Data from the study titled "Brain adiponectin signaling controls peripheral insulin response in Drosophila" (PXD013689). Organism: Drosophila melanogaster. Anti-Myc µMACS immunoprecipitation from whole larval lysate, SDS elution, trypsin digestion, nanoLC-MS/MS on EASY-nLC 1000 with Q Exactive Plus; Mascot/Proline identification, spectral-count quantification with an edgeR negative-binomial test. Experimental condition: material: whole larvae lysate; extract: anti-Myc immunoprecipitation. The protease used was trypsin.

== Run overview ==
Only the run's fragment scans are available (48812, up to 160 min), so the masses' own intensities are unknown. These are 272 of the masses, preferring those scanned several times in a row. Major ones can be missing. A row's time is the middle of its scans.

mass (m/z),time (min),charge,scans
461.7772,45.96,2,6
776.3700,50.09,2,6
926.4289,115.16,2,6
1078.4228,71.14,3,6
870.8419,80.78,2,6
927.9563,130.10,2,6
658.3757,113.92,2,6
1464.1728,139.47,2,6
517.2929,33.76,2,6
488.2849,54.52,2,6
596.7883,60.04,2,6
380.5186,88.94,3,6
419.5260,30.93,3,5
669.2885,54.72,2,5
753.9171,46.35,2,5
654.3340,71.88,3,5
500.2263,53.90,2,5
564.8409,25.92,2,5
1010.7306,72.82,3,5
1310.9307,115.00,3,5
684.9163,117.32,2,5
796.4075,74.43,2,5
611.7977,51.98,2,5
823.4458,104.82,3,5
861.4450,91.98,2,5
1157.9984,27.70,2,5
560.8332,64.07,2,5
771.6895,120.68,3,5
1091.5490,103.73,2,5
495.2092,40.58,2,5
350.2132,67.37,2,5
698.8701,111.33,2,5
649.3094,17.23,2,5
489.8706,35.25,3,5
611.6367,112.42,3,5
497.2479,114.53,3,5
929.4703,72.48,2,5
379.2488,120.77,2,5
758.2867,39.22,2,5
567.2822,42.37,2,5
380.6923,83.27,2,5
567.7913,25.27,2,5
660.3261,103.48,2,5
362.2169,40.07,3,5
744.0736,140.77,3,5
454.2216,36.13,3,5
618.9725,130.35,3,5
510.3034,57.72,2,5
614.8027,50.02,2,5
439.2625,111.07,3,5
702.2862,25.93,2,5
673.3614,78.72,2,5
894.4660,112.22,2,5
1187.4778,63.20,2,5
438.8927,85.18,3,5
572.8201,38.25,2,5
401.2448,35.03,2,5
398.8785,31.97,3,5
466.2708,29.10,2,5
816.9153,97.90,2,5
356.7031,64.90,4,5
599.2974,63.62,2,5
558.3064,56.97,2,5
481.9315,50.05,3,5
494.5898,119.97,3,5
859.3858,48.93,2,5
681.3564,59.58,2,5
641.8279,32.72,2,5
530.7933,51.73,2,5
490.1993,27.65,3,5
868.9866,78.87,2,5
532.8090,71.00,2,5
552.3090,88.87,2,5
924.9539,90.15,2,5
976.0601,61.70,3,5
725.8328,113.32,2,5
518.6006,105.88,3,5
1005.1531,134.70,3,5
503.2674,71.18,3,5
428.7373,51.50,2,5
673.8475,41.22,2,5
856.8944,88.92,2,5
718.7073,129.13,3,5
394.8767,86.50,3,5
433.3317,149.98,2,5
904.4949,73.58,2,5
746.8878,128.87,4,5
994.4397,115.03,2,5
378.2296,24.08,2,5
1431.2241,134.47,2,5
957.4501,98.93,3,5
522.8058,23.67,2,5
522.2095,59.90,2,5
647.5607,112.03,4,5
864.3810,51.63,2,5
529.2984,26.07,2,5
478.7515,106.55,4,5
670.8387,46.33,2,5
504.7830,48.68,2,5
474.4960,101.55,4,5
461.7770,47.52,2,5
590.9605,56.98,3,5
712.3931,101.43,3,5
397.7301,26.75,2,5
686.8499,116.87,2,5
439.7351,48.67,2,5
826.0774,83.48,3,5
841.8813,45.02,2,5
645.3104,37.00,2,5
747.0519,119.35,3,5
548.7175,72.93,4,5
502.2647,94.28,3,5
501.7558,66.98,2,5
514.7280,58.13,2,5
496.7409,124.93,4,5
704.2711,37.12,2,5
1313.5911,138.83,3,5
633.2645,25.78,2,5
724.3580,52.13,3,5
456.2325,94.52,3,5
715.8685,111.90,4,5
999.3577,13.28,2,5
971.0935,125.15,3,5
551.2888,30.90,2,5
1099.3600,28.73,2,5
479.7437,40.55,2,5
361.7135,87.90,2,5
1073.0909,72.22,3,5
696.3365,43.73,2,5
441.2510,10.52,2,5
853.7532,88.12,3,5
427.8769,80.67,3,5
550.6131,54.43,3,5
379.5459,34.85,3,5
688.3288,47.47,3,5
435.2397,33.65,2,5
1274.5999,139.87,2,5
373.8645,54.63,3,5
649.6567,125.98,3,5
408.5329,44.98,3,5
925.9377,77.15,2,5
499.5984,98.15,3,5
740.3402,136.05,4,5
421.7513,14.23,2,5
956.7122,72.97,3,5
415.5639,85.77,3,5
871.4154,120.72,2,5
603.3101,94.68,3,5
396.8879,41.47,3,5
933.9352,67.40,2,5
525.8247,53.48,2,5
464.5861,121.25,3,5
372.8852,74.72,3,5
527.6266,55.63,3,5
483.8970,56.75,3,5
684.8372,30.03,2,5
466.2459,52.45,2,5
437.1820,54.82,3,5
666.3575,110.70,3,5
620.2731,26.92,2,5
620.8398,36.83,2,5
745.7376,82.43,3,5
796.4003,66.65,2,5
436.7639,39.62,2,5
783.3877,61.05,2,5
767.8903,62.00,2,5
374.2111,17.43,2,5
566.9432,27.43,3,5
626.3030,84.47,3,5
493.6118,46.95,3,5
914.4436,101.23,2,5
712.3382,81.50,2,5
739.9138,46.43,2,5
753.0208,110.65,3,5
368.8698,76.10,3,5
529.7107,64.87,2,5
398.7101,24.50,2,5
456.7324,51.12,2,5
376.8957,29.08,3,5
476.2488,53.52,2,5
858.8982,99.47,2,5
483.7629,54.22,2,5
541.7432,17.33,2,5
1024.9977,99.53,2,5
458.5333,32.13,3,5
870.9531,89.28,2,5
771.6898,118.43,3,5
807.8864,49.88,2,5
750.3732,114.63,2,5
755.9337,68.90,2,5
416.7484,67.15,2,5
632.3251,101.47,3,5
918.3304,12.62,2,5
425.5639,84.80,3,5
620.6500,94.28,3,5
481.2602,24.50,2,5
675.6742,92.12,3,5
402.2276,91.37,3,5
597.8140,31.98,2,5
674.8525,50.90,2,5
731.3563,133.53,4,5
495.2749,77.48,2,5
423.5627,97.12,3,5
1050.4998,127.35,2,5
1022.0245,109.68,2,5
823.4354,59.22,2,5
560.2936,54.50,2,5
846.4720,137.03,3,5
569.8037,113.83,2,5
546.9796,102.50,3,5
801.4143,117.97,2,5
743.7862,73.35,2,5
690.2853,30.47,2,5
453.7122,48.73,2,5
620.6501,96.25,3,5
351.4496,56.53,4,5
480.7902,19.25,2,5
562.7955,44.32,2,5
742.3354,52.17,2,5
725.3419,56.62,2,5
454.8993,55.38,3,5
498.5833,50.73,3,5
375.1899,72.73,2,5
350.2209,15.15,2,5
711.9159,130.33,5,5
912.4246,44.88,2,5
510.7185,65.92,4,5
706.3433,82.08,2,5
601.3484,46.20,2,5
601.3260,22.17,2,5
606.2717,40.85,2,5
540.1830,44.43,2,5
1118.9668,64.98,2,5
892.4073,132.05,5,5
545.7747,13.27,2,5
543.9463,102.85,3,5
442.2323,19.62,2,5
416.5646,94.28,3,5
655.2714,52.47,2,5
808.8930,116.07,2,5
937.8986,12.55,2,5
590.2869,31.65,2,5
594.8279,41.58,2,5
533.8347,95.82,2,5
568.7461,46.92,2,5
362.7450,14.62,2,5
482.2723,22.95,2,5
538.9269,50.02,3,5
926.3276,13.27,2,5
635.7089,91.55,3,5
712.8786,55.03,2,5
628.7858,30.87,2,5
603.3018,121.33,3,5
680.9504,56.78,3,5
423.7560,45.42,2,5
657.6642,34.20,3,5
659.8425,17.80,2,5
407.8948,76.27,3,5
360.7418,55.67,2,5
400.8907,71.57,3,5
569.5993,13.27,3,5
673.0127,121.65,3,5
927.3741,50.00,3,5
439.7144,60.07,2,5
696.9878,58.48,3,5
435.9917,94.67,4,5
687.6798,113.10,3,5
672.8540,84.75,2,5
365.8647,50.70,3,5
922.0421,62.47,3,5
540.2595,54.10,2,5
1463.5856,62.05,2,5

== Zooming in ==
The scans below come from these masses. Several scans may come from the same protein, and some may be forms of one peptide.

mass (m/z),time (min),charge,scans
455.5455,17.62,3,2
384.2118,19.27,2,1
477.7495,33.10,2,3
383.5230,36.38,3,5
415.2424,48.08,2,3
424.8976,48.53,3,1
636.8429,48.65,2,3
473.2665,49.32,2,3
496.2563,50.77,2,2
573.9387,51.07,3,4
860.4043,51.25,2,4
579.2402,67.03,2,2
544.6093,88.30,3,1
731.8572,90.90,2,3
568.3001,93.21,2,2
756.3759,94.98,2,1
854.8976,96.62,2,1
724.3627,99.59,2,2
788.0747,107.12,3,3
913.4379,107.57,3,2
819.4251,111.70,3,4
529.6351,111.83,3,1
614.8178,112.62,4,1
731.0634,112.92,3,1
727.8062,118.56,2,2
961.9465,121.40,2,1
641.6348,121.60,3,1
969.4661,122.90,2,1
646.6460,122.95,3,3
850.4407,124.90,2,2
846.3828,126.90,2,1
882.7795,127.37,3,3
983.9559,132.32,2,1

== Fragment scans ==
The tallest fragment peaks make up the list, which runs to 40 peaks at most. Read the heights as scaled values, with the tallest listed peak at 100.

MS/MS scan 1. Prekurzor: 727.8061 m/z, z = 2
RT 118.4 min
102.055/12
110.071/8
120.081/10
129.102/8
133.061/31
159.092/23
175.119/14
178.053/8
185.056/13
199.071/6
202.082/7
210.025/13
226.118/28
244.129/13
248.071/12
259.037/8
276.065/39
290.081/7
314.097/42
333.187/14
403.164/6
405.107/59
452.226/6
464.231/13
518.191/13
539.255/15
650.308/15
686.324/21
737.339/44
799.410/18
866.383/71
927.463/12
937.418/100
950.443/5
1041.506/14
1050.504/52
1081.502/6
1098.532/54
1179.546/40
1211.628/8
Candidate peptides:
* DC(cam)ELAESWMSAR	99%
Identified fragments: 175.119: y1, 333.187: y3, 464.231: y4, 650.308: y5, 737.339: y6, 866.383: y7, 937.418: y8, 1050.504: y9, 1179.546: y10, 276.065: b2, 405.107: b3, 518.191: b4, 248.071: a2, 290.081: internal C(cam)E, 403.164: internal C(cam)EL, 102.055: imm. E, 159.092: imm. W
Apparently also in the isolation window: GSVLGNQLFSYGGR, 2+, precursor 727.87. Ions: 244.129: b3, 452.226: y4, 539.255: y5, 686.324: y6, 799.410: y7, 927.463: y8, 1041.506: y9, 1098.532: y10

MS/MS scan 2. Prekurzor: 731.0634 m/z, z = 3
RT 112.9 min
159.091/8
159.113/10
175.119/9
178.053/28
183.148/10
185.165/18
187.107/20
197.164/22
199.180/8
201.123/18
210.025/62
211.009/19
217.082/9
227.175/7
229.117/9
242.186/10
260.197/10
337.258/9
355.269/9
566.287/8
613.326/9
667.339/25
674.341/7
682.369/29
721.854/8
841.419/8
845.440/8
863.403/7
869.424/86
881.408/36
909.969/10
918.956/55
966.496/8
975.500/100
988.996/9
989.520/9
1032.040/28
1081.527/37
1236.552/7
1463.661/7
Candidate peptides:
* KLLVGSDDYGRDLTGVQNLK	90%
Identified fragments: 260.197: y2, 682.369: y12++, 869.424: y16++, 918.956: y17++, 975.500: y18++, 1032.040: y19++, 242.186: b2, 355.269: b3, 845.440: b16++, 966.496: b18++, 337.258: b3-H2O, 199.180: internal LL-CO, 201.123: internal DL-CO, 227.175: internal LL, 229.117: internal DL

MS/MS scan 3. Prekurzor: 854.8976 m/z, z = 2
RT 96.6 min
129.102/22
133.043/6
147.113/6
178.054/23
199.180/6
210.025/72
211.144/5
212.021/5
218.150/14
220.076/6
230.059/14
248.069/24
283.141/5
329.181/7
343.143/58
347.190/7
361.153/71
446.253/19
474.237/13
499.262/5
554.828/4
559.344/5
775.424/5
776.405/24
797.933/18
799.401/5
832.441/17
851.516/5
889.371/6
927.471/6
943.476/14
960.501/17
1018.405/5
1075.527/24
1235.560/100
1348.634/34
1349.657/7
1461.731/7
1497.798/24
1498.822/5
Candidate peptides:
* C(cam)SLIC(cam)DQGSELVEAK	99%
Identified fragments: 147.113: y1, 218.150: y2, 347.190: y3, 446.253: y4, 559.344: y5, 775.424: y7, 832.441: y8, 960.501: y9, 1075.527: y10, 1235.560: y11, 1348.634: y12, 1461.731: y13, 248.069: b2, 361.153: b3, 474.237: b4, 129.102: y1-H2O, 329.181: y3-H2O, 943.476: y9-NH3, 230.059: b2-H2O, 343.143: b3-H2O, 133.043: a1, 220.076: a2

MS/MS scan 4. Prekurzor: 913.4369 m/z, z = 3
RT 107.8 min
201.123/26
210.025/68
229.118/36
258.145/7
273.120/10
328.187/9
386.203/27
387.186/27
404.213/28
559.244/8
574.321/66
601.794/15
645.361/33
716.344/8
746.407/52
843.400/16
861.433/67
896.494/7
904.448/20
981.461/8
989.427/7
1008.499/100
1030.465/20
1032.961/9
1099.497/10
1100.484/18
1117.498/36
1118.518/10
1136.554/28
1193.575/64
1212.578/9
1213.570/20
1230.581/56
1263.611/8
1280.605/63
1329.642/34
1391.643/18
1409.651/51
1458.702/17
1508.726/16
Candidate peptides:
* IKDMNNQADSLVESGQFDTAGIQEK	99%
Identified fragments: 404.213: y3, 574.321: y5, 645.361: y6, 746.407: y7, 861.433: y8, 1008.499: y9, 1136.554: y10, 1193.575: y11, 1280.605: y12, 1409.651: y13, 1508.726: y14, 716.344: b6, 1030.465: b9, 1117.498: b10, 559.244: b10++, 1230.581: b11, 1329.642: b12, 1458.702: b13, 258.145: y2-H2O, 386.203: y3-H2O, 387.186: y3-NH3, 1391.643: y13-H2O, 1099.497: b10-H2O, 1100.484: b10-NH3, 1212.578: b11-H2O, 1213.570: b11-NH3, 201.123: internal SL, 229.118: internal VE, 273.120: internal SGQ

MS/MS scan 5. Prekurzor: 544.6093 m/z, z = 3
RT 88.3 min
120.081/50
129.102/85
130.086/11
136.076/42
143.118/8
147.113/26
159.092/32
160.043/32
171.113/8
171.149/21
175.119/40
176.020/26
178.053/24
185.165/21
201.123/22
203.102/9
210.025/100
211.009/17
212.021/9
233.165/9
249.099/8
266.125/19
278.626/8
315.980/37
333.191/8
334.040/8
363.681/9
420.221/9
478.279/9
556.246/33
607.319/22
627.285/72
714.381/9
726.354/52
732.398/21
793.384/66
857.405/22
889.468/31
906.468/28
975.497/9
Candidate peptides:
* HQLVEADIVAHEDR	99%
Identified fragments: 175.119: y1, 556.246: y4, 278.626: y4++, 627.285: y5, 726.354: y6, 363.681: y6++, 420.221: y7++, 266.125: b2, 478.279: b4, 607.319: b5, 793.384: b7, 906.468: b8, 249.099: b2-NH3

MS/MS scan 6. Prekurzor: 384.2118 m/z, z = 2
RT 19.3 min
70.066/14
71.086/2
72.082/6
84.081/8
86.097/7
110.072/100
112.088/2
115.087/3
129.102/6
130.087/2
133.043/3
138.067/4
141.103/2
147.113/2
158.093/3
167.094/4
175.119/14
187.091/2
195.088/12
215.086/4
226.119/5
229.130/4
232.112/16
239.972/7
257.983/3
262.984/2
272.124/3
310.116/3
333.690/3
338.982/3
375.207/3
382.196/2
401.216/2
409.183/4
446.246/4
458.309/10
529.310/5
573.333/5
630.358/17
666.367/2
Candidate peptides:
* HGDVIAR	99%
Identified fragments: 175.119: y1, 458.309: y4, 573.333: y5, 630.358: y6, 195.088: b2, 310.116: b3, 409.183: b4, 158.093: y1-NH3, 229.130: y2-NH3, 167.094: a2, 375.207: p-H2O++, 272.124: internal GDV, 72.082: imm. V, 86.097: imm. L/I, 110.072: imm. H, 112.088: imm. R-NH3

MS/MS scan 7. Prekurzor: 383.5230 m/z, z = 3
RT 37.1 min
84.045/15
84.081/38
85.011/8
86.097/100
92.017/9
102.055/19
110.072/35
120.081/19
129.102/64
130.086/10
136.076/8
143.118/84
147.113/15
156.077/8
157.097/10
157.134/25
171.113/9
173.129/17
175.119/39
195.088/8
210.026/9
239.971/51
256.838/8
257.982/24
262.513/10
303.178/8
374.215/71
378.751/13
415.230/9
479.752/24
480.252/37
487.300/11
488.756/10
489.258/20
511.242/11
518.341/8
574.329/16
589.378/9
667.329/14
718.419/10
Candidate peptides:
* NHHGESIAQR	99%
Identified fragments: 175.119: y1, 303.178: y2, 374.215: y3, 487.300: y4, 574.329: y5, 195.088: b3++, 84.045: imm. E-H2O, 86.097: imm. L/I, 102.055: imm. E, 110.072: imm. H

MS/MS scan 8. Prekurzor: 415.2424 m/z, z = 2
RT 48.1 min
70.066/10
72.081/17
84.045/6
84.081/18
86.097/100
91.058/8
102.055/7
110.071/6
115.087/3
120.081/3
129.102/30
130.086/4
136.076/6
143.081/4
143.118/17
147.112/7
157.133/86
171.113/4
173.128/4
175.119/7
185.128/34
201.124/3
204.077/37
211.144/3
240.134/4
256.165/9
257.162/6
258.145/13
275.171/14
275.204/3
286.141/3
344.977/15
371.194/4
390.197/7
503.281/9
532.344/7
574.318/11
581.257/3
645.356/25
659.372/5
Candidate peptides:
* ALAALDQK	99%
Identified fragments: 147.112: y1, 275.171: y2, 390.197: y3, 503.281: y4, 574.318: y5, 645.356: y6, 185.128: b2, 256.165: b3, 129.102: y1-H2O, 130.086: y1-NH3, 257.162: y2-H2O, 258.145: y2-NH3, 157.133: a2, 115.087: internal AA-CO, 143.081: internal AA, 371.194: internal AALD, 84.045: imm. Q-NH3, 84.081: imm. K-NH3, 86.097: imm. L/I

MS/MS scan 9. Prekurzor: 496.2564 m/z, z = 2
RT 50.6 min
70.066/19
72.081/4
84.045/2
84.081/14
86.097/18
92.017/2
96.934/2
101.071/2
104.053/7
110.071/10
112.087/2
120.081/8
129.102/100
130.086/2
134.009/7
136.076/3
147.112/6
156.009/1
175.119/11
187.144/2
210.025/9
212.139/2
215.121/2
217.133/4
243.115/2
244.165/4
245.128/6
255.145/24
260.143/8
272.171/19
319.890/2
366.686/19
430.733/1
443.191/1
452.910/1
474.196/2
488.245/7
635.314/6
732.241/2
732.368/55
Candidate peptides:
* MKPFSEPR	99%
Identified fragments: 175.119: y1, 272.171: y2, 488.245: y4, 635.314: y5, 732.368: y6, 366.686: y6++, 430.733: y7++, 260.143: b2, 255.145: y2-NH3, 243.115: b2-NH3, 217.133: internal PF-CO, 245.128: internal PF, 70.066: imm. P, 84.045: imm. E-H2O, 84.081: imm. K-NH3, 104.053: imm. M, 112.087: imm. R-NH3, 120.081: imm. F

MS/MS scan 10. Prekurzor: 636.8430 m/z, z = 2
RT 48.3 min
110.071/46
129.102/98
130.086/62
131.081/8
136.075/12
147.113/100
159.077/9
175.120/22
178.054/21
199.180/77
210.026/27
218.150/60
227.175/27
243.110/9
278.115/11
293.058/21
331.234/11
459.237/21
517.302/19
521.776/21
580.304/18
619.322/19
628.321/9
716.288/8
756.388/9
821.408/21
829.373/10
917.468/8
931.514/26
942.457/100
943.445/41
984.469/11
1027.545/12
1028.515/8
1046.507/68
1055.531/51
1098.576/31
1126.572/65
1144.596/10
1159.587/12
Candidate peptides:
* IIEERDGELAK	99%
Identified fragments: 147.113: y1, 218.150: y2, 331.234: y3, 517.302: y5, 917.468: y8, 459.237: y8++, 1046.507: y9, 1159.587: y10, 580.304: y10++, 227.175: b2, 756.388: b6, 942.457: b8, 1055.531: b9, 1126.572: b10, 129.102: y1-H2O, 130.086: y1-NH3, 199.180: a2, 1027.545: a9, 1098.576: a10

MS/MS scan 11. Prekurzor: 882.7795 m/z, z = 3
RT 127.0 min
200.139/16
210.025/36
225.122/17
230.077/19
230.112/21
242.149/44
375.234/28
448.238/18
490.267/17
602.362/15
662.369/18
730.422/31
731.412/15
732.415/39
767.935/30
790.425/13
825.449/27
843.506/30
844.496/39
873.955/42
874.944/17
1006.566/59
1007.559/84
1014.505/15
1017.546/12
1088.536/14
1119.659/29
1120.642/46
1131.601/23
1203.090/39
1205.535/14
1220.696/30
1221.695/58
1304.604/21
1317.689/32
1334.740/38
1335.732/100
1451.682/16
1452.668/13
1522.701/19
Candidate peptides:
* IQTQMQDLNEKWNNLQTLTAEK	90%
Identified fragments: 448.238: y4, 662.369: y6, 790.425: y7, 1017.546: y9, 1131.601: y10, 1317.689: y11, 1088.536: y18++, 1203.090: y20++, 242.149: b2, 1014.505: y17-NH3++, 225.122: b2-NH3

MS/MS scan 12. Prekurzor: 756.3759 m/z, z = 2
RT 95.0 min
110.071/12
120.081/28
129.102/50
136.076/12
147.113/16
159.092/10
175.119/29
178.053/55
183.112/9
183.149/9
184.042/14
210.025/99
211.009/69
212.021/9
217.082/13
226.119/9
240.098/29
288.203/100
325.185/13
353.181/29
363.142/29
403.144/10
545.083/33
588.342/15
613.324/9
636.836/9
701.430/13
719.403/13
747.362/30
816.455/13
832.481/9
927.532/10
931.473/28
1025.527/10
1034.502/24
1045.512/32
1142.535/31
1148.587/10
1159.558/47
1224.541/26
Candidate peptides:
* AN(-nh3)ALNNDDLGKDLR	70%
Identified fragments: 175.119: y1, 288.203: y2, 588.342: y5, 701.430: y6, 816.455: y7, 931.473: y8, 1045.512: y9, 1159.558: y10, 636.836: y11++, 240.098: b3, 353.181: b4, 1224.541: b12, 1142.535: y10-NH3, 325.185: a4, 747.362: p-H2O++

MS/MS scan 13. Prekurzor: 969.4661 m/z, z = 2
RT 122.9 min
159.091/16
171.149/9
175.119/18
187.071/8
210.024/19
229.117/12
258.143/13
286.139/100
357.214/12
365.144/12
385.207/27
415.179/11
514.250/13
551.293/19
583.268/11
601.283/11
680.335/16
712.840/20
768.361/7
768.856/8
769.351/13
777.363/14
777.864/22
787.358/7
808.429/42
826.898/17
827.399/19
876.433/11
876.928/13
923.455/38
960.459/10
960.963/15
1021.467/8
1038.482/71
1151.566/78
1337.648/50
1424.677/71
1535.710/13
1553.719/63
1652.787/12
Candidate peptides:
* ADVVESWIDDKENYVR	99%
Identified fragments: 175.119: y1, 551.293: y4, 680.335: y5, 808.429: y6, 923.455: y7, 1038.482: y8, 1151.566: y9, 1337.648: y10, 1424.677: y11, 712.840: y11++, 1553.719: y12, 777.363: y12++, 1652.787: y13, 826.898: y13++, 876.433: y14++, 187.071: b2, 286.139: b3, 385.207: b4, 514.250: b5, 601.283: b6, 787.358: b7, 1535.710: y12-H2O, 768.361: y12-H2O++, 768.856: y12-NH3++, 583.268: b6-H2O, 769.351: b7-H2O, 258.143: a3, 357.214: a4, 960.459: p-H2O++, 229.117: internal VE, 159.091: imm. W, 777.864: y12++ iso1, 827.399: y13++ iso1, 876.928: y14++ iso1, 960.963: p-H2O++ iso1

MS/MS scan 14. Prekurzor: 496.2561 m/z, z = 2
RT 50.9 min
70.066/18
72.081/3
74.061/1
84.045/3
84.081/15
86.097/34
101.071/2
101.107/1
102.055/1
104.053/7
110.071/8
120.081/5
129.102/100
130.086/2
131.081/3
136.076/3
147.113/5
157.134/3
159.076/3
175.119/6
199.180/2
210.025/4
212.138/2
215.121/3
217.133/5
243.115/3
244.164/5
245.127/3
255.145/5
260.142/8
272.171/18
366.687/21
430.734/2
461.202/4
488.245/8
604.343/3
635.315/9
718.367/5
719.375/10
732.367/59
Same precursor as scan 9 and at about the same time. Shared peaks include scan 9's b2, y1, y2, y4, y5, y6, y6++ and y7++.
Candidate peptides:
* MKPFSEPR	99%
Identified fragments: 175.119: y1, 272.171: y2, 488.245: y4, 635.315: y5, 732.367: y6, 366.687: y6++, 430.734: y7++, 260.142: b2, 255.145: y2-NH3, 243.115: b2-NH3, 217.133: internal PF-CO, 245.127: internal PF, 461.202: internal PFSE, 70.066: imm. P, 84.045: imm. E-H2O, 84.081: imm. K-NH3, 101.107: imm. K, 102.055: imm. E, 104.053: imm. M, 120.081: imm. F

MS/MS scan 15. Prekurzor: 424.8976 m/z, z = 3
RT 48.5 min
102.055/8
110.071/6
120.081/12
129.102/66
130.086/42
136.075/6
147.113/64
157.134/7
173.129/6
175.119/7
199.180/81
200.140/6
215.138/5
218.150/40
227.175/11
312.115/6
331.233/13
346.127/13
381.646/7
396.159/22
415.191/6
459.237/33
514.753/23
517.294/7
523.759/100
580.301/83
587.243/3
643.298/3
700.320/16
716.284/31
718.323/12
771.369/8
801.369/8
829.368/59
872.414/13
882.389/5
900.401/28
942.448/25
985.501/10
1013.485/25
The same neutral mass as scan 10, at another charge and at about the same time. Recurring here: that scan's b2, b8, y1, y2, y3, y5, y8++ and y10++.
Candidate peptides:
* IIEERDGELAK	99%
Identified fragments: 147.113: y1, 218.150: y2, 331.233: y3, 517.294: y5, 459.237: y8++, 523.759: y9++, 580.301: y10++, 227.175: b2, 942.448: b8, 129.102: y1-H2O, 130.086: y1-NH3, 200.140: y2-H2O, 514.753: y9-H2O++, 199.180: a2, 415.191: internal EER, 102.055: imm. E

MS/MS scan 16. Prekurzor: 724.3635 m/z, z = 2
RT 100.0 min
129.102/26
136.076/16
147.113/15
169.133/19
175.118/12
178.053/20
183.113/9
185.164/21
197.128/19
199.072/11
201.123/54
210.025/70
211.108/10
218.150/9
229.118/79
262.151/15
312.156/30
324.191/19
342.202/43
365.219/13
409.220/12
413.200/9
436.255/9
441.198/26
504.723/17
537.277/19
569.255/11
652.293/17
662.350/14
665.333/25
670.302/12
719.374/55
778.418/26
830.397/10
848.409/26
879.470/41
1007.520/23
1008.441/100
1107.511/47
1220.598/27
Candidate peptides:
* (+26)-LGDEQTLQQFSR	85%
Identified fragments: 175.118: y1, 262.151: y2, 409.220: y3, 537.277: y4, 665.333: y5, 778.418: y6, 879.470: y7, 1007.520: y8, 197.128: b2, 312.156: b3, 441.198: b4, 569.255: b5, 670.302: b6, 652.293: b6-H2O, 169.133: a2, 413.200: a4

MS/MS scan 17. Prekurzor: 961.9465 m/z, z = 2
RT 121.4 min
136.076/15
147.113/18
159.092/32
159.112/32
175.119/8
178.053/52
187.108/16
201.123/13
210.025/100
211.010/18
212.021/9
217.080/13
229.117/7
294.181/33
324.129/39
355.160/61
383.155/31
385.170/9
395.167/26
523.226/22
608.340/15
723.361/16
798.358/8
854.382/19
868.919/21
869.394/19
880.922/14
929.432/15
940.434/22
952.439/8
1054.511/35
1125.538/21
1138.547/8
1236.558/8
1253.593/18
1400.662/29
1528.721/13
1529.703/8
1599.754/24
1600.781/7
Candidate peptides:
* DAHAQFQASLSSAEADFK	99%
Identified fragments: 147.113: y1, 294.181: y2, 854.382: y8, 1054.511: y10, 1125.538: y11, 1253.593: y12, 1400.662: y13, 1528.721: y14, 1599.754: y15, 868.919: y16++, 324.129: b3, 395.167: b4, 523.226: b5, 798.358: b7, 869.394: b8, 1236.558: y12-NH3, 1138.547: b11-H2O, 201.123: internal SL

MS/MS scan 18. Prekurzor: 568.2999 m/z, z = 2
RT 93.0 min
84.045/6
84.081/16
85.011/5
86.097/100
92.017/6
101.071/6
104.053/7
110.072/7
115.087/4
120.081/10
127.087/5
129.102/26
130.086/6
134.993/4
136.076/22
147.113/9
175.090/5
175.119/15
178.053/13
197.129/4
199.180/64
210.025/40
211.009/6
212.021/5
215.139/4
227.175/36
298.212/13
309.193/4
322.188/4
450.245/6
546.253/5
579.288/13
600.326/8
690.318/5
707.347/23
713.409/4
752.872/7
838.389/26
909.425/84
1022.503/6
Candidate peptides:
* LLAMQEQFR	99%
Identified fragments: 175.119: y1, 322.188: y2, 450.245: y3, 579.288: y4, 707.347: y5, 838.389: y6, 909.425: y7, 1022.503: y8, 227.175: b2, 298.212: b3, 690.318: y5-NH3, 199.180: a2, 84.045: imm. E-H2O, 86.097: imm. L/I, 101.071: imm. Q, 104.053: imm. M, 120.081: imm. F

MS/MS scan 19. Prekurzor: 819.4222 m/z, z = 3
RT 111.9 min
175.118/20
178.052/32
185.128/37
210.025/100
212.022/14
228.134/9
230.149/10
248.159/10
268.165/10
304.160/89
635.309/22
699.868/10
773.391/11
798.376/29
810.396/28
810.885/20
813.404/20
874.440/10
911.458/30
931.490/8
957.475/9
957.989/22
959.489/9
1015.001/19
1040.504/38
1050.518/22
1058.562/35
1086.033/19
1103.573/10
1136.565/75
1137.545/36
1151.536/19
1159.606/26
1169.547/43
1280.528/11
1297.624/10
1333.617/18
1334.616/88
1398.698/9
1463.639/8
Candidate peptides:
* AITAADRPYVTKEELYC(cam)NLTK	99%
Identified fragments: 248.159: y2, 635.309: y5, 798.376: y6, 911.458: y7, 1040.504: y8, 1169.547: y9, 1297.624: y10, 1398.698: y11, 957.475: y15++, 1015.001: y16++, 1050.518: y17++, 1086.033: y18++, 1136.565: y19++, 185.128: b2, 959.489: b9, 1058.562: b10, 1159.606: b11, 773.391: b14++, 230.149: y2-H2O, 1151.536: y9-H2O, 268.165: b3-H2O, 699.868: b13-H2O++, 931.490: a9, 813.404: p-H2O+++, 228.134: internal NL

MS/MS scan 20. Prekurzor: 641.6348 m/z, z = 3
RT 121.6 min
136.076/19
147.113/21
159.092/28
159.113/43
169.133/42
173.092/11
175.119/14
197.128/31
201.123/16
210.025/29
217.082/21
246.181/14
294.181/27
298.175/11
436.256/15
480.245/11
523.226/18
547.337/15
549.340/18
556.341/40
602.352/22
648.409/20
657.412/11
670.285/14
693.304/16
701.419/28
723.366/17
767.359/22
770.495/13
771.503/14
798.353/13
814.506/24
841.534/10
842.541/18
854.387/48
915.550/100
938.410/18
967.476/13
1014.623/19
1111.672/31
Same neutral mass as scan 17, at another charge and at about the same time. The peaks in common include that scan's b5, b7, y1, y2 and y8.
Candidate peptides:
* DAHAQFQASLSSAEADFK	99%
Identified fragments: 147.113: y1, 294.181: y2, 480.245: y4, 767.359: y7, 854.387: y8, 967.476: y9, 523.226: b5, 798.353: b7, 938.410: b9-H2O
Apparently also in the isolation window: ATPVTLVLQDVK, 2+, precursor 642.38. Ions: 173.092: b2, 246.181: y2, 602.352: y5, 701.419: y6, 814.506: y7, 915.550: y8, 1014.623: y9, 1111.672: y10

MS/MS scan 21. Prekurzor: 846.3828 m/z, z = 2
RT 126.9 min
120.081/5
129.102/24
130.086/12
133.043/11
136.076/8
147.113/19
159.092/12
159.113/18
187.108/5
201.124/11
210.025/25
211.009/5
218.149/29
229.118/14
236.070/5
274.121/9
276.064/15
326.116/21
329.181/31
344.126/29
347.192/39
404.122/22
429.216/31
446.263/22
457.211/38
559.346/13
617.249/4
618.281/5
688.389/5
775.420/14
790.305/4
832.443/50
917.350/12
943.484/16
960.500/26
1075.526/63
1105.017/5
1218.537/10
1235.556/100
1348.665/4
Relative to scan 3, the neutral mass is about 17.03 Da lighter. Shared peaks include that scan's y3, y4, y5, y7, y8, y9, y10 and y11. Moved by the same mass: scan 3's b3 to 344.126, b4 to 457.211.
Candidate peptides:
* C(pyrocam)SLIC(cam)DQGSELVEAK	70%
Identified fragments: 147.113: y1, 218.149: y2, 347.192: y3, 446.263: y4, 559.346: y5, 688.389: y6, 775.420: y7, 832.443: y8, 960.500: y9, 1075.526: y10, 1235.556: y11, 618.281: y11++, 344.126: b3, 457.211: b4, 617.249: b5, 917.350: b8, 129.102: y1-H2O, 130.086: y1-NH3, 201.124: y2-NH3, 329.181: y3-H2O, 943.484: y9-NH3, 1218.537: y11-NH3, 326.116: b3-H2O, 429.216: a4, 229.118: internal VE, 274.121: internal IC(cam), 276.064: internal C(cam)D, 404.122: internal C(cam)DQ, 133.043: imm. C(cam)

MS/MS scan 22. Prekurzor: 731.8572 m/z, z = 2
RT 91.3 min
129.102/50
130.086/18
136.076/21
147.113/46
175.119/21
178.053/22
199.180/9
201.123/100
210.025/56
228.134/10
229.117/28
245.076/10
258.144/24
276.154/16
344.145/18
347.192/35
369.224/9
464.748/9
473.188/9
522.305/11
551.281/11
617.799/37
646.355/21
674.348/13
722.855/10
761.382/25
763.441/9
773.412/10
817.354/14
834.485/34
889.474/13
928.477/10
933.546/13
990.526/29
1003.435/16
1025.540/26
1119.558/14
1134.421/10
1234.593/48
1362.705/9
Candidate peptides:
* DIDETKDWIAEK	99%
Identified fragments: 147.113: y1, 276.154: y2, 347.192: y3, 646.355: y5, 761.382: y6, 889.474: y7, 990.526: y8, 1119.558: y9, 1234.593: y10, 617.799: y10++, 674.348: y11++, 229.117: b2, 344.145: b3, 473.188: b4, 817.354: b7, 1003.435: b8, 129.102: y1-H2O, 130.086: y1-NH3, 258.144: y2-H2O, 551.281: y9-H2O++, 201.123: a2, 722.855: p-H2O++, 245.076: internal DE

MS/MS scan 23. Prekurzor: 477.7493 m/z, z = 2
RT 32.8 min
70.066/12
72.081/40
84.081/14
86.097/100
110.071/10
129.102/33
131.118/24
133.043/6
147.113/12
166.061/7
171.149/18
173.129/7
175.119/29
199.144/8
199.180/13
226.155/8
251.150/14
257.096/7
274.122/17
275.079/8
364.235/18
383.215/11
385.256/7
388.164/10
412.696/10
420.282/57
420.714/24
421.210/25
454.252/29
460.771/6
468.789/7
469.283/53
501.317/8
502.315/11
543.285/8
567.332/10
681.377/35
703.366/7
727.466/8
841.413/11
Candidate peptides:
* IC(cam)NLAAHR	99%
Identified fragments: 175.119: y1, 383.215: y3, 454.252: y4, 567.332: y5, 681.377: y6, 841.413: y7, 421.210: y7++, 274.122: b2, 388.164: b3, 412.696: y7-NH3++, 275.079: internal C(cam)N, 86.097: imm. L/I, 110.071: imm. H, 133.043: imm. C(cam)

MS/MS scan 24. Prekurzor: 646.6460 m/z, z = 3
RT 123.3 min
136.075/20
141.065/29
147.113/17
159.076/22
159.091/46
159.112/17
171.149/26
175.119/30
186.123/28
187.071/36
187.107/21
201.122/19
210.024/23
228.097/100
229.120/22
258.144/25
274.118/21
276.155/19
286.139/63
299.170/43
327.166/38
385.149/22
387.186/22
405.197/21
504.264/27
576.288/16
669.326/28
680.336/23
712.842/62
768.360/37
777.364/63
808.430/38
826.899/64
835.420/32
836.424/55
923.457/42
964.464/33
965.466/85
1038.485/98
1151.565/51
The same neutral mass as scan 13, at another charge and at about the same time. The peaks in common include scan 13's y5, y6, y7, y8, y9, y11++, y12++ and y13++.
Candidate peptides:
* ADVVESWIDDKENYVR	99%
Identified fragments: 175.119: y1, 680.336: y5, 808.430: y6, 923.457: y7, 1038.485: y8, 1151.565: y9, 576.288: y9++, 669.326: y10++, 712.842: y11++, 777.364: y12++, 826.899: y13++, 187.071: b2, 286.139: b3, 768.360: y12-H2O++, 159.076: a2, 258.144: a3, 201.122: internal VE-CO, 229.120: internal VE, 274.118: internal SW, 136.075: imm. Y, 159.091: imm. W

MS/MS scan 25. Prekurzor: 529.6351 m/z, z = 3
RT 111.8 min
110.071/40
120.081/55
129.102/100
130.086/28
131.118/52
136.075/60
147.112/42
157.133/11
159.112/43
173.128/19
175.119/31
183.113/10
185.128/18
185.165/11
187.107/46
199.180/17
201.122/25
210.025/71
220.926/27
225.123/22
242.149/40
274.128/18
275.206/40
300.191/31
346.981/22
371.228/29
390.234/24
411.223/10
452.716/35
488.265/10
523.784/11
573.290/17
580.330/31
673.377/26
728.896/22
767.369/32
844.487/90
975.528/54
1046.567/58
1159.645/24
Candidate peptides:
* IQSVLAMGGNLIDKK	99%
Identified fragments: 147.112: y1, 275.206: y2, 390.234: y3, 844.487: y8, 975.528: y9, 488.265: y9++, 1046.567: y10, 523.784: y10++, 1159.645: y11, 580.330: y11++, 673.377: y13++, 242.149: b2, 129.102: y1-H2O, 130.086: y1-NH3, 187.107: y3-NH3++, 300.191: y5-NH3++, 728.896: y14-NH3++, 225.123: b2-NH3, 411.223: b4-NH3, 157.133: internal LA-CO, 185.128: internal LA, 371.228: internal SVLA

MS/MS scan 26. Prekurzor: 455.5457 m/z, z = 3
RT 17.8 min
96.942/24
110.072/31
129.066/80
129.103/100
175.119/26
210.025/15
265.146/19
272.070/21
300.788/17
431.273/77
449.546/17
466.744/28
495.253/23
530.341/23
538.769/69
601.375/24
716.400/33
Candidate peptides:
* QC(cam)SGSEDAVQKR	99%
Identified fragments: 175.119: y1, 431.273: y3, 530.341: y4, 601.375: y5, 716.400: y6, 466.744: y8++, 495.253: y9++, 538.769: y10++, 272.070: b2-NH3, 449.546: p-H2O+++

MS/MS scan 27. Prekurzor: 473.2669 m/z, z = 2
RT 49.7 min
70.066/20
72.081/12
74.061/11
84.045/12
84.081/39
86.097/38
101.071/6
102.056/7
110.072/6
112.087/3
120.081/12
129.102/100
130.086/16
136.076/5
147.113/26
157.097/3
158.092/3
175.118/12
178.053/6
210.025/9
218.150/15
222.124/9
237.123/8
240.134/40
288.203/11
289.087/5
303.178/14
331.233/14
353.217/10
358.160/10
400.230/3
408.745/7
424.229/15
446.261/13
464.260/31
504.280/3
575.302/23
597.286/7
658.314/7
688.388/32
Candidate peptides:
* EKIEDLAK	99%
Identified fragments: 147.113: y1, 218.150: y2, 331.233: y3, 446.261: y4, 575.302: y5, 688.388: y6, 408.745: y7++, 129.102: y1-H2O, 130.086: y1-NH3, 400.230: y7-NH3++, 240.134: b2-H2O, 353.217: b3-H2O, 597.286: b5-H2O, 102.056: a1, 464.260: p-H2O++, 358.160: internal IED, 84.045: imm. E-H2O, 84.081: imm. K-NH3, 86.097: imm. L/I

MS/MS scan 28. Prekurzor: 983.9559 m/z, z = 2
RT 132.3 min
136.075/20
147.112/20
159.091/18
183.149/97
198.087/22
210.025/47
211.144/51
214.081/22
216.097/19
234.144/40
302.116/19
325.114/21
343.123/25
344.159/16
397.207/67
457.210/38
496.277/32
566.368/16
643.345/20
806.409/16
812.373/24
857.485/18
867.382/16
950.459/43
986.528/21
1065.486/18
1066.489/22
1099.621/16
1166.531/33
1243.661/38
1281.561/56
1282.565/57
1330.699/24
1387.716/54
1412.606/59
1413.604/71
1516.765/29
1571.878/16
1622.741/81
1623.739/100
Candidate peptides:
* TSMMEGSGSLEQQLEALR	90%
Identified fragments: 857.485: y7, 986.528: y8, 1099.621: y9, 1243.661: y11, 1330.699: y12, 1387.716: y13, 1516.765: y14, 302.116: b3-H2O

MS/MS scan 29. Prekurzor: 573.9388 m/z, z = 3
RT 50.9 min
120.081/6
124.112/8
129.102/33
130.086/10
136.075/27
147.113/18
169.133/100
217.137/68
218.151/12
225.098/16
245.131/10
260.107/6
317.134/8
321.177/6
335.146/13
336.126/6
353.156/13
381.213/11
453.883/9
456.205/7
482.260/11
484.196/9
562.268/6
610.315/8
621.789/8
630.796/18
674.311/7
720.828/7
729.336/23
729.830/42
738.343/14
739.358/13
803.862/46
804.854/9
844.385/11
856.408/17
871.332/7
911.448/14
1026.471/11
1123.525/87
Candidate peptides:
* LMQSHPDTAEQTYAK	99%
Identified fragments: 147.113: y1, 218.151: y2, 381.213: y3, 482.260: y4, 610.315: y5, 739.358: y6, 911.448: y8, 1026.471: y9, 1123.525: y10, 562.268: y10++, 630.796: y11++, 674.311: y12++, 738.343: y13++, 803.862: y14++, 245.131: b2, 129.102: y1-H2O, 130.086: y1-NH3, 621.789: y11-H2O++, 729.336: y13-H2O++, 729.830: y13-NH3++, 217.137: a2, 225.098: internal SH, 260.107: internal MQ, 335.146: internal QSH-H2O, 353.156: internal QSH, 484.196: internal MQSH, 136.075: imm. Y

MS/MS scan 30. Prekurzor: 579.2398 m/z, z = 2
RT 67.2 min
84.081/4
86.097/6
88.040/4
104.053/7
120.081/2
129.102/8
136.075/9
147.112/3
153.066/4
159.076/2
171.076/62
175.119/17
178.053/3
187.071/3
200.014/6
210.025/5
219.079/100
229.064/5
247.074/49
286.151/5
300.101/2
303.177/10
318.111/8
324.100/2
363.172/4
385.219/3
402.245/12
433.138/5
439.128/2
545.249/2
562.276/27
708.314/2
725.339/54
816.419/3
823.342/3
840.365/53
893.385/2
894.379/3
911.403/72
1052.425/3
Candidate peptides:
* DMADYC(cam)VQR	99%
Identified fragments: 175.119: y1, 303.177: y2, 402.245: y3, 562.276: y4, 725.339: y5, 363.172: y5++, 840.365: y6, 911.403: y7, 247.074: b2, 318.111: b3, 433.138: b4, 286.151: y2-NH3, 385.219: y3-NH3, 545.249: y4-NH3, 708.314: y5-NH3, 823.342: y6-NH3, 893.385: y7-H2O, 894.379: y7-NH3, 229.064: b2-H2O, 300.101: b3-H2O, 88.040: a1, 219.079: a2, 159.076: internal AD-CO, 187.071: internal AD, 324.100: internal YC(cam), 439.128: internal DYC(cam), 104.053: imm. M, 136.075: imm. Y

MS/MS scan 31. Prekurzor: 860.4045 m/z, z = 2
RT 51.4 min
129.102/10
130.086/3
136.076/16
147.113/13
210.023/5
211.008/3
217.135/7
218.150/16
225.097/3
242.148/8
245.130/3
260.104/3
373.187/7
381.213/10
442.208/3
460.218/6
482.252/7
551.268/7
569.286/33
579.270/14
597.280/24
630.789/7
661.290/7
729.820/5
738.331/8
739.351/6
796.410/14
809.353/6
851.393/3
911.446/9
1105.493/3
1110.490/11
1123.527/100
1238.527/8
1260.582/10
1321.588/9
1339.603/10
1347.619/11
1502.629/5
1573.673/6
Same neutral mass as scan 29, at another charge. The peaks in common include that scan's y2, y3, y4, y6, y8, y10, y11++ and y13++.
Candidate peptides:
* LMQSHPDTAEQTYAK	99%
Identified fragments: 147.113: y1, 218.150: y2, 381.213: y3, 482.252: y4, 739.351: y6, 911.446: y8, 1123.527: y10, 1260.582: y11, 630.789: y11++, 1347.619: y12, 738.331: y13++, 245.130: b2, 373.187: b3, 460.218: b4, 597.280: b5, 809.353: b7, 1110.490: b10, 1238.527: b11, 1339.603: b12, 1502.629: b13, 1573.673: b14, 129.102: y1-H2O, 130.086: y1-NH3, 1105.493: y10-H2O, 729.820: y13-NH3++, 442.208: b4-H2O, 579.270: b5-H2O, 1321.588: b12-H2O, 661.290: b12-H2O++, 217.135: a2, 569.286: a5, 851.393: p-H2O++, 225.097: internal SH, 260.104: internal MQ, 136.076: imm. Y

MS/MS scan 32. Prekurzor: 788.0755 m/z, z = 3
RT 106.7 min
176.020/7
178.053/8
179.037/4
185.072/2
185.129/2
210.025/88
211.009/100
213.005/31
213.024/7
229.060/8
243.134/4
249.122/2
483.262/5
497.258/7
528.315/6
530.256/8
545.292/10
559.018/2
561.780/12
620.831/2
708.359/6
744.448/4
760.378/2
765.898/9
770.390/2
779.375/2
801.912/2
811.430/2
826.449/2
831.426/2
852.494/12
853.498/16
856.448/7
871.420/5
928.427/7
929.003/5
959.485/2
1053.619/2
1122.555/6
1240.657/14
Candidate peptides:
* RLEAELGSHEPAIQAVQEAGEK	90%
Identified fragments: 760.378: y7, 831.426: y8, 959.485: y9, 1240.657: y12, 620.831: y12++, 856.448: b8, 497.258: b9++, 1122.555: b10, 561.780: b10++, 801.912: b15++

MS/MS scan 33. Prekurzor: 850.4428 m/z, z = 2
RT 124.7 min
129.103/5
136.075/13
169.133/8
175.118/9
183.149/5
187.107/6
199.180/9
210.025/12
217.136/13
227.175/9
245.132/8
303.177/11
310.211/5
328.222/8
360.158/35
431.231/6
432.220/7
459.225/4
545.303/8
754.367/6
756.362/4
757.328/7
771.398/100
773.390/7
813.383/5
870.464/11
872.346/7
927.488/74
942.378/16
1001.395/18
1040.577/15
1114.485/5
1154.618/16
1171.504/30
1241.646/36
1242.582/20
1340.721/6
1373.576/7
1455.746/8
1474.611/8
Candidate peptides:
* LMDVSNLGVPEIEQR	90%
Identified fragments: 175.118: y1, 303.177: y2, 432.220: y3, 545.303: y4, 771.398: y6, 870.464: y7, 927.488: y8, 1040.577: y9, 1154.618: y10, 1241.646: y11, 1340.721: y12, 1455.746: y13, 245.132: b2, 360.158: b3, 459.225: b4, 773.390: b7, 754.367: y6-NH3, 756.362: b7-NH3, 813.383: b8-NH3, 217.136: a2, 431.231: a4, 187.107: internal VS
Apparently also in the isolation window: LLTMAGIEDC(cam)YTSAR, 2+, precursor 850.90. Ions: 227.175: b2, 328.222: b3, 757.328: y6, 1001.395: y8, 1114.485: y9, 1171.504: y10, 1373.576: y12

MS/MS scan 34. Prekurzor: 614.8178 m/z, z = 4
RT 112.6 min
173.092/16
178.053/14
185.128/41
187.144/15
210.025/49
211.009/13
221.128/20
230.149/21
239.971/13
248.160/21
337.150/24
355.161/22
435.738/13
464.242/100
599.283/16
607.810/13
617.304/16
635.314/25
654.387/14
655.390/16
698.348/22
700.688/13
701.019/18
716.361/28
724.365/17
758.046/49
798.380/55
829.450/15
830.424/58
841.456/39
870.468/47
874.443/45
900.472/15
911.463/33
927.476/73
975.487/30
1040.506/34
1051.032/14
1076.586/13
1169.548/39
The same neutral mass as scan 19, at another charge. Shared peaks include scan 19's b2, y2, y5, y6, y7, y8 and y9.
Candidate peptides:
* AITAADRPYVTKEELYC(cam)NLTK	90%
Identified fragments: 248.160: y2, 635.314: y5, 798.380: y6, 911.463: y7, 1040.506: y8, 1169.548: y9, 700.688: y17+++, 724.365: y18+++, 758.046: y19+++, 185.128: b2, 230.149: y2-H2O, 617.304: y5-H2O, 701.019: y17+++ iso1

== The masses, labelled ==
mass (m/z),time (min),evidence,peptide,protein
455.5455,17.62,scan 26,QC(cam)SGSEDAVQKR,alpha-Spec
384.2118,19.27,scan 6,HGDVIAR,alpha-Spec
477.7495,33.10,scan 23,IC(cam)NLAAHR,alpha-Spec
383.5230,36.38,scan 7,NHHGESIAQR,alpha-Spec
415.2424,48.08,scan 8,ALAALDQK,alpha-Spec
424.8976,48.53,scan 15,IIEERDGELAK,alpha-Spec
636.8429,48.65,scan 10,IIEERDGELAK,alpha-Spec
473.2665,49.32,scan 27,EKIEDLAK,alpha-Spec
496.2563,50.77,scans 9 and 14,MKPFSEPR,alpha-Spec
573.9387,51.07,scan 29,LMQSHPDTAEQTYAK,alpha-Spec
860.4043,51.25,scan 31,LMQSHPDTAEQTYAK,alpha-Spec
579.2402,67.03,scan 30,DMADYC(cam)VQR,alpha-Spec
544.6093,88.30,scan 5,HQLVEADIVAHEDR,alpha-Spec
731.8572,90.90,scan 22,DIDETKDWIAEK,alpha-Spec
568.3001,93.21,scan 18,LLAMQEQFR,alpha-Spec
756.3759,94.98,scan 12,AN(-nh3)ALNNDDLGKDLR (uncertain),"alpha-Spec, if the peptide is right"
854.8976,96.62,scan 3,C(cam)SLIC(cam)DQGSELVEAK,alpha-Spec
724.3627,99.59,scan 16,(+26)-LGDEQTLQQFSR,alpha-Spec
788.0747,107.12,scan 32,RLEAELGSHEPAIQAVQEAGEK,alpha-Spec
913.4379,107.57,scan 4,IKDMNNQADSLVESGQFDTAGIQEK,alpha-Spec
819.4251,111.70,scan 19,AITAADRPYVTKEELYC(cam)NLTK,alpha-Spec
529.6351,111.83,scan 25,IQSVLAMGGNLIDKK,alpha-Spec
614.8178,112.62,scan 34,AITAADRPYVTKEELYC(cam)NLTK,alpha-Spec
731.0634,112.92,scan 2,KLLVGSDDYGRDLTGVQNLK,alpha-Spec
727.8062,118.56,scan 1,DC(cam)ELAESWMSAR,alpha-Spec
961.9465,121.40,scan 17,DAHAQFQASLSSAEADFK,alpha-Spec
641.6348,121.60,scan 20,DAHAQFQASLSSAEADFK,alpha-Spec
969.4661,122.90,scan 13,ADVVESWIDDKENYVR,alpha-Spec
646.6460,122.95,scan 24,ADVVESWIDDKENYVR,alpha-Spec
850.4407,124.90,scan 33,LMDVSNLGVPEIEQR,alpha-Spec
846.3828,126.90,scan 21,C(pyrocam)SLIC(cam)DQGSELVEAK (uncertain),"alpha-Spec, if the peptide is right"
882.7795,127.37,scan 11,IQTQMQDLNEKWNNLQTLTAEK,alpha-Spec
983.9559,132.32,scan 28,TSMMEGSGSLEQQLEALR,alpha-Spec

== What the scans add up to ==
- Scans 1, 2, 3, 4, 5, 6, 7, 8, 9, 10, 11, 13, 14, 15, 16, 17, 18, 19, 20, 22, 23, 24, 25, 26, 27, 28, 29, 30, 31, 32, 33 and 34: 26 peptides of Spectrin alpha chain (alpha-Spec, P13395). These scans cover residues 1152-1173, 1189-1200, 1247-1261, 1366-1373, 1401-1412, 1495-1506, 1554-1580, 1648-1686, 1697-1704, 1732-1751, 1756-1792, 1874-1898, 1933-1948, 2006-2012, 2027-2035, 2079-2104, 2133-2143, 2174-2191 and 2357-2394 of its 2415 residues. Scans 12 and 21 may belong here too.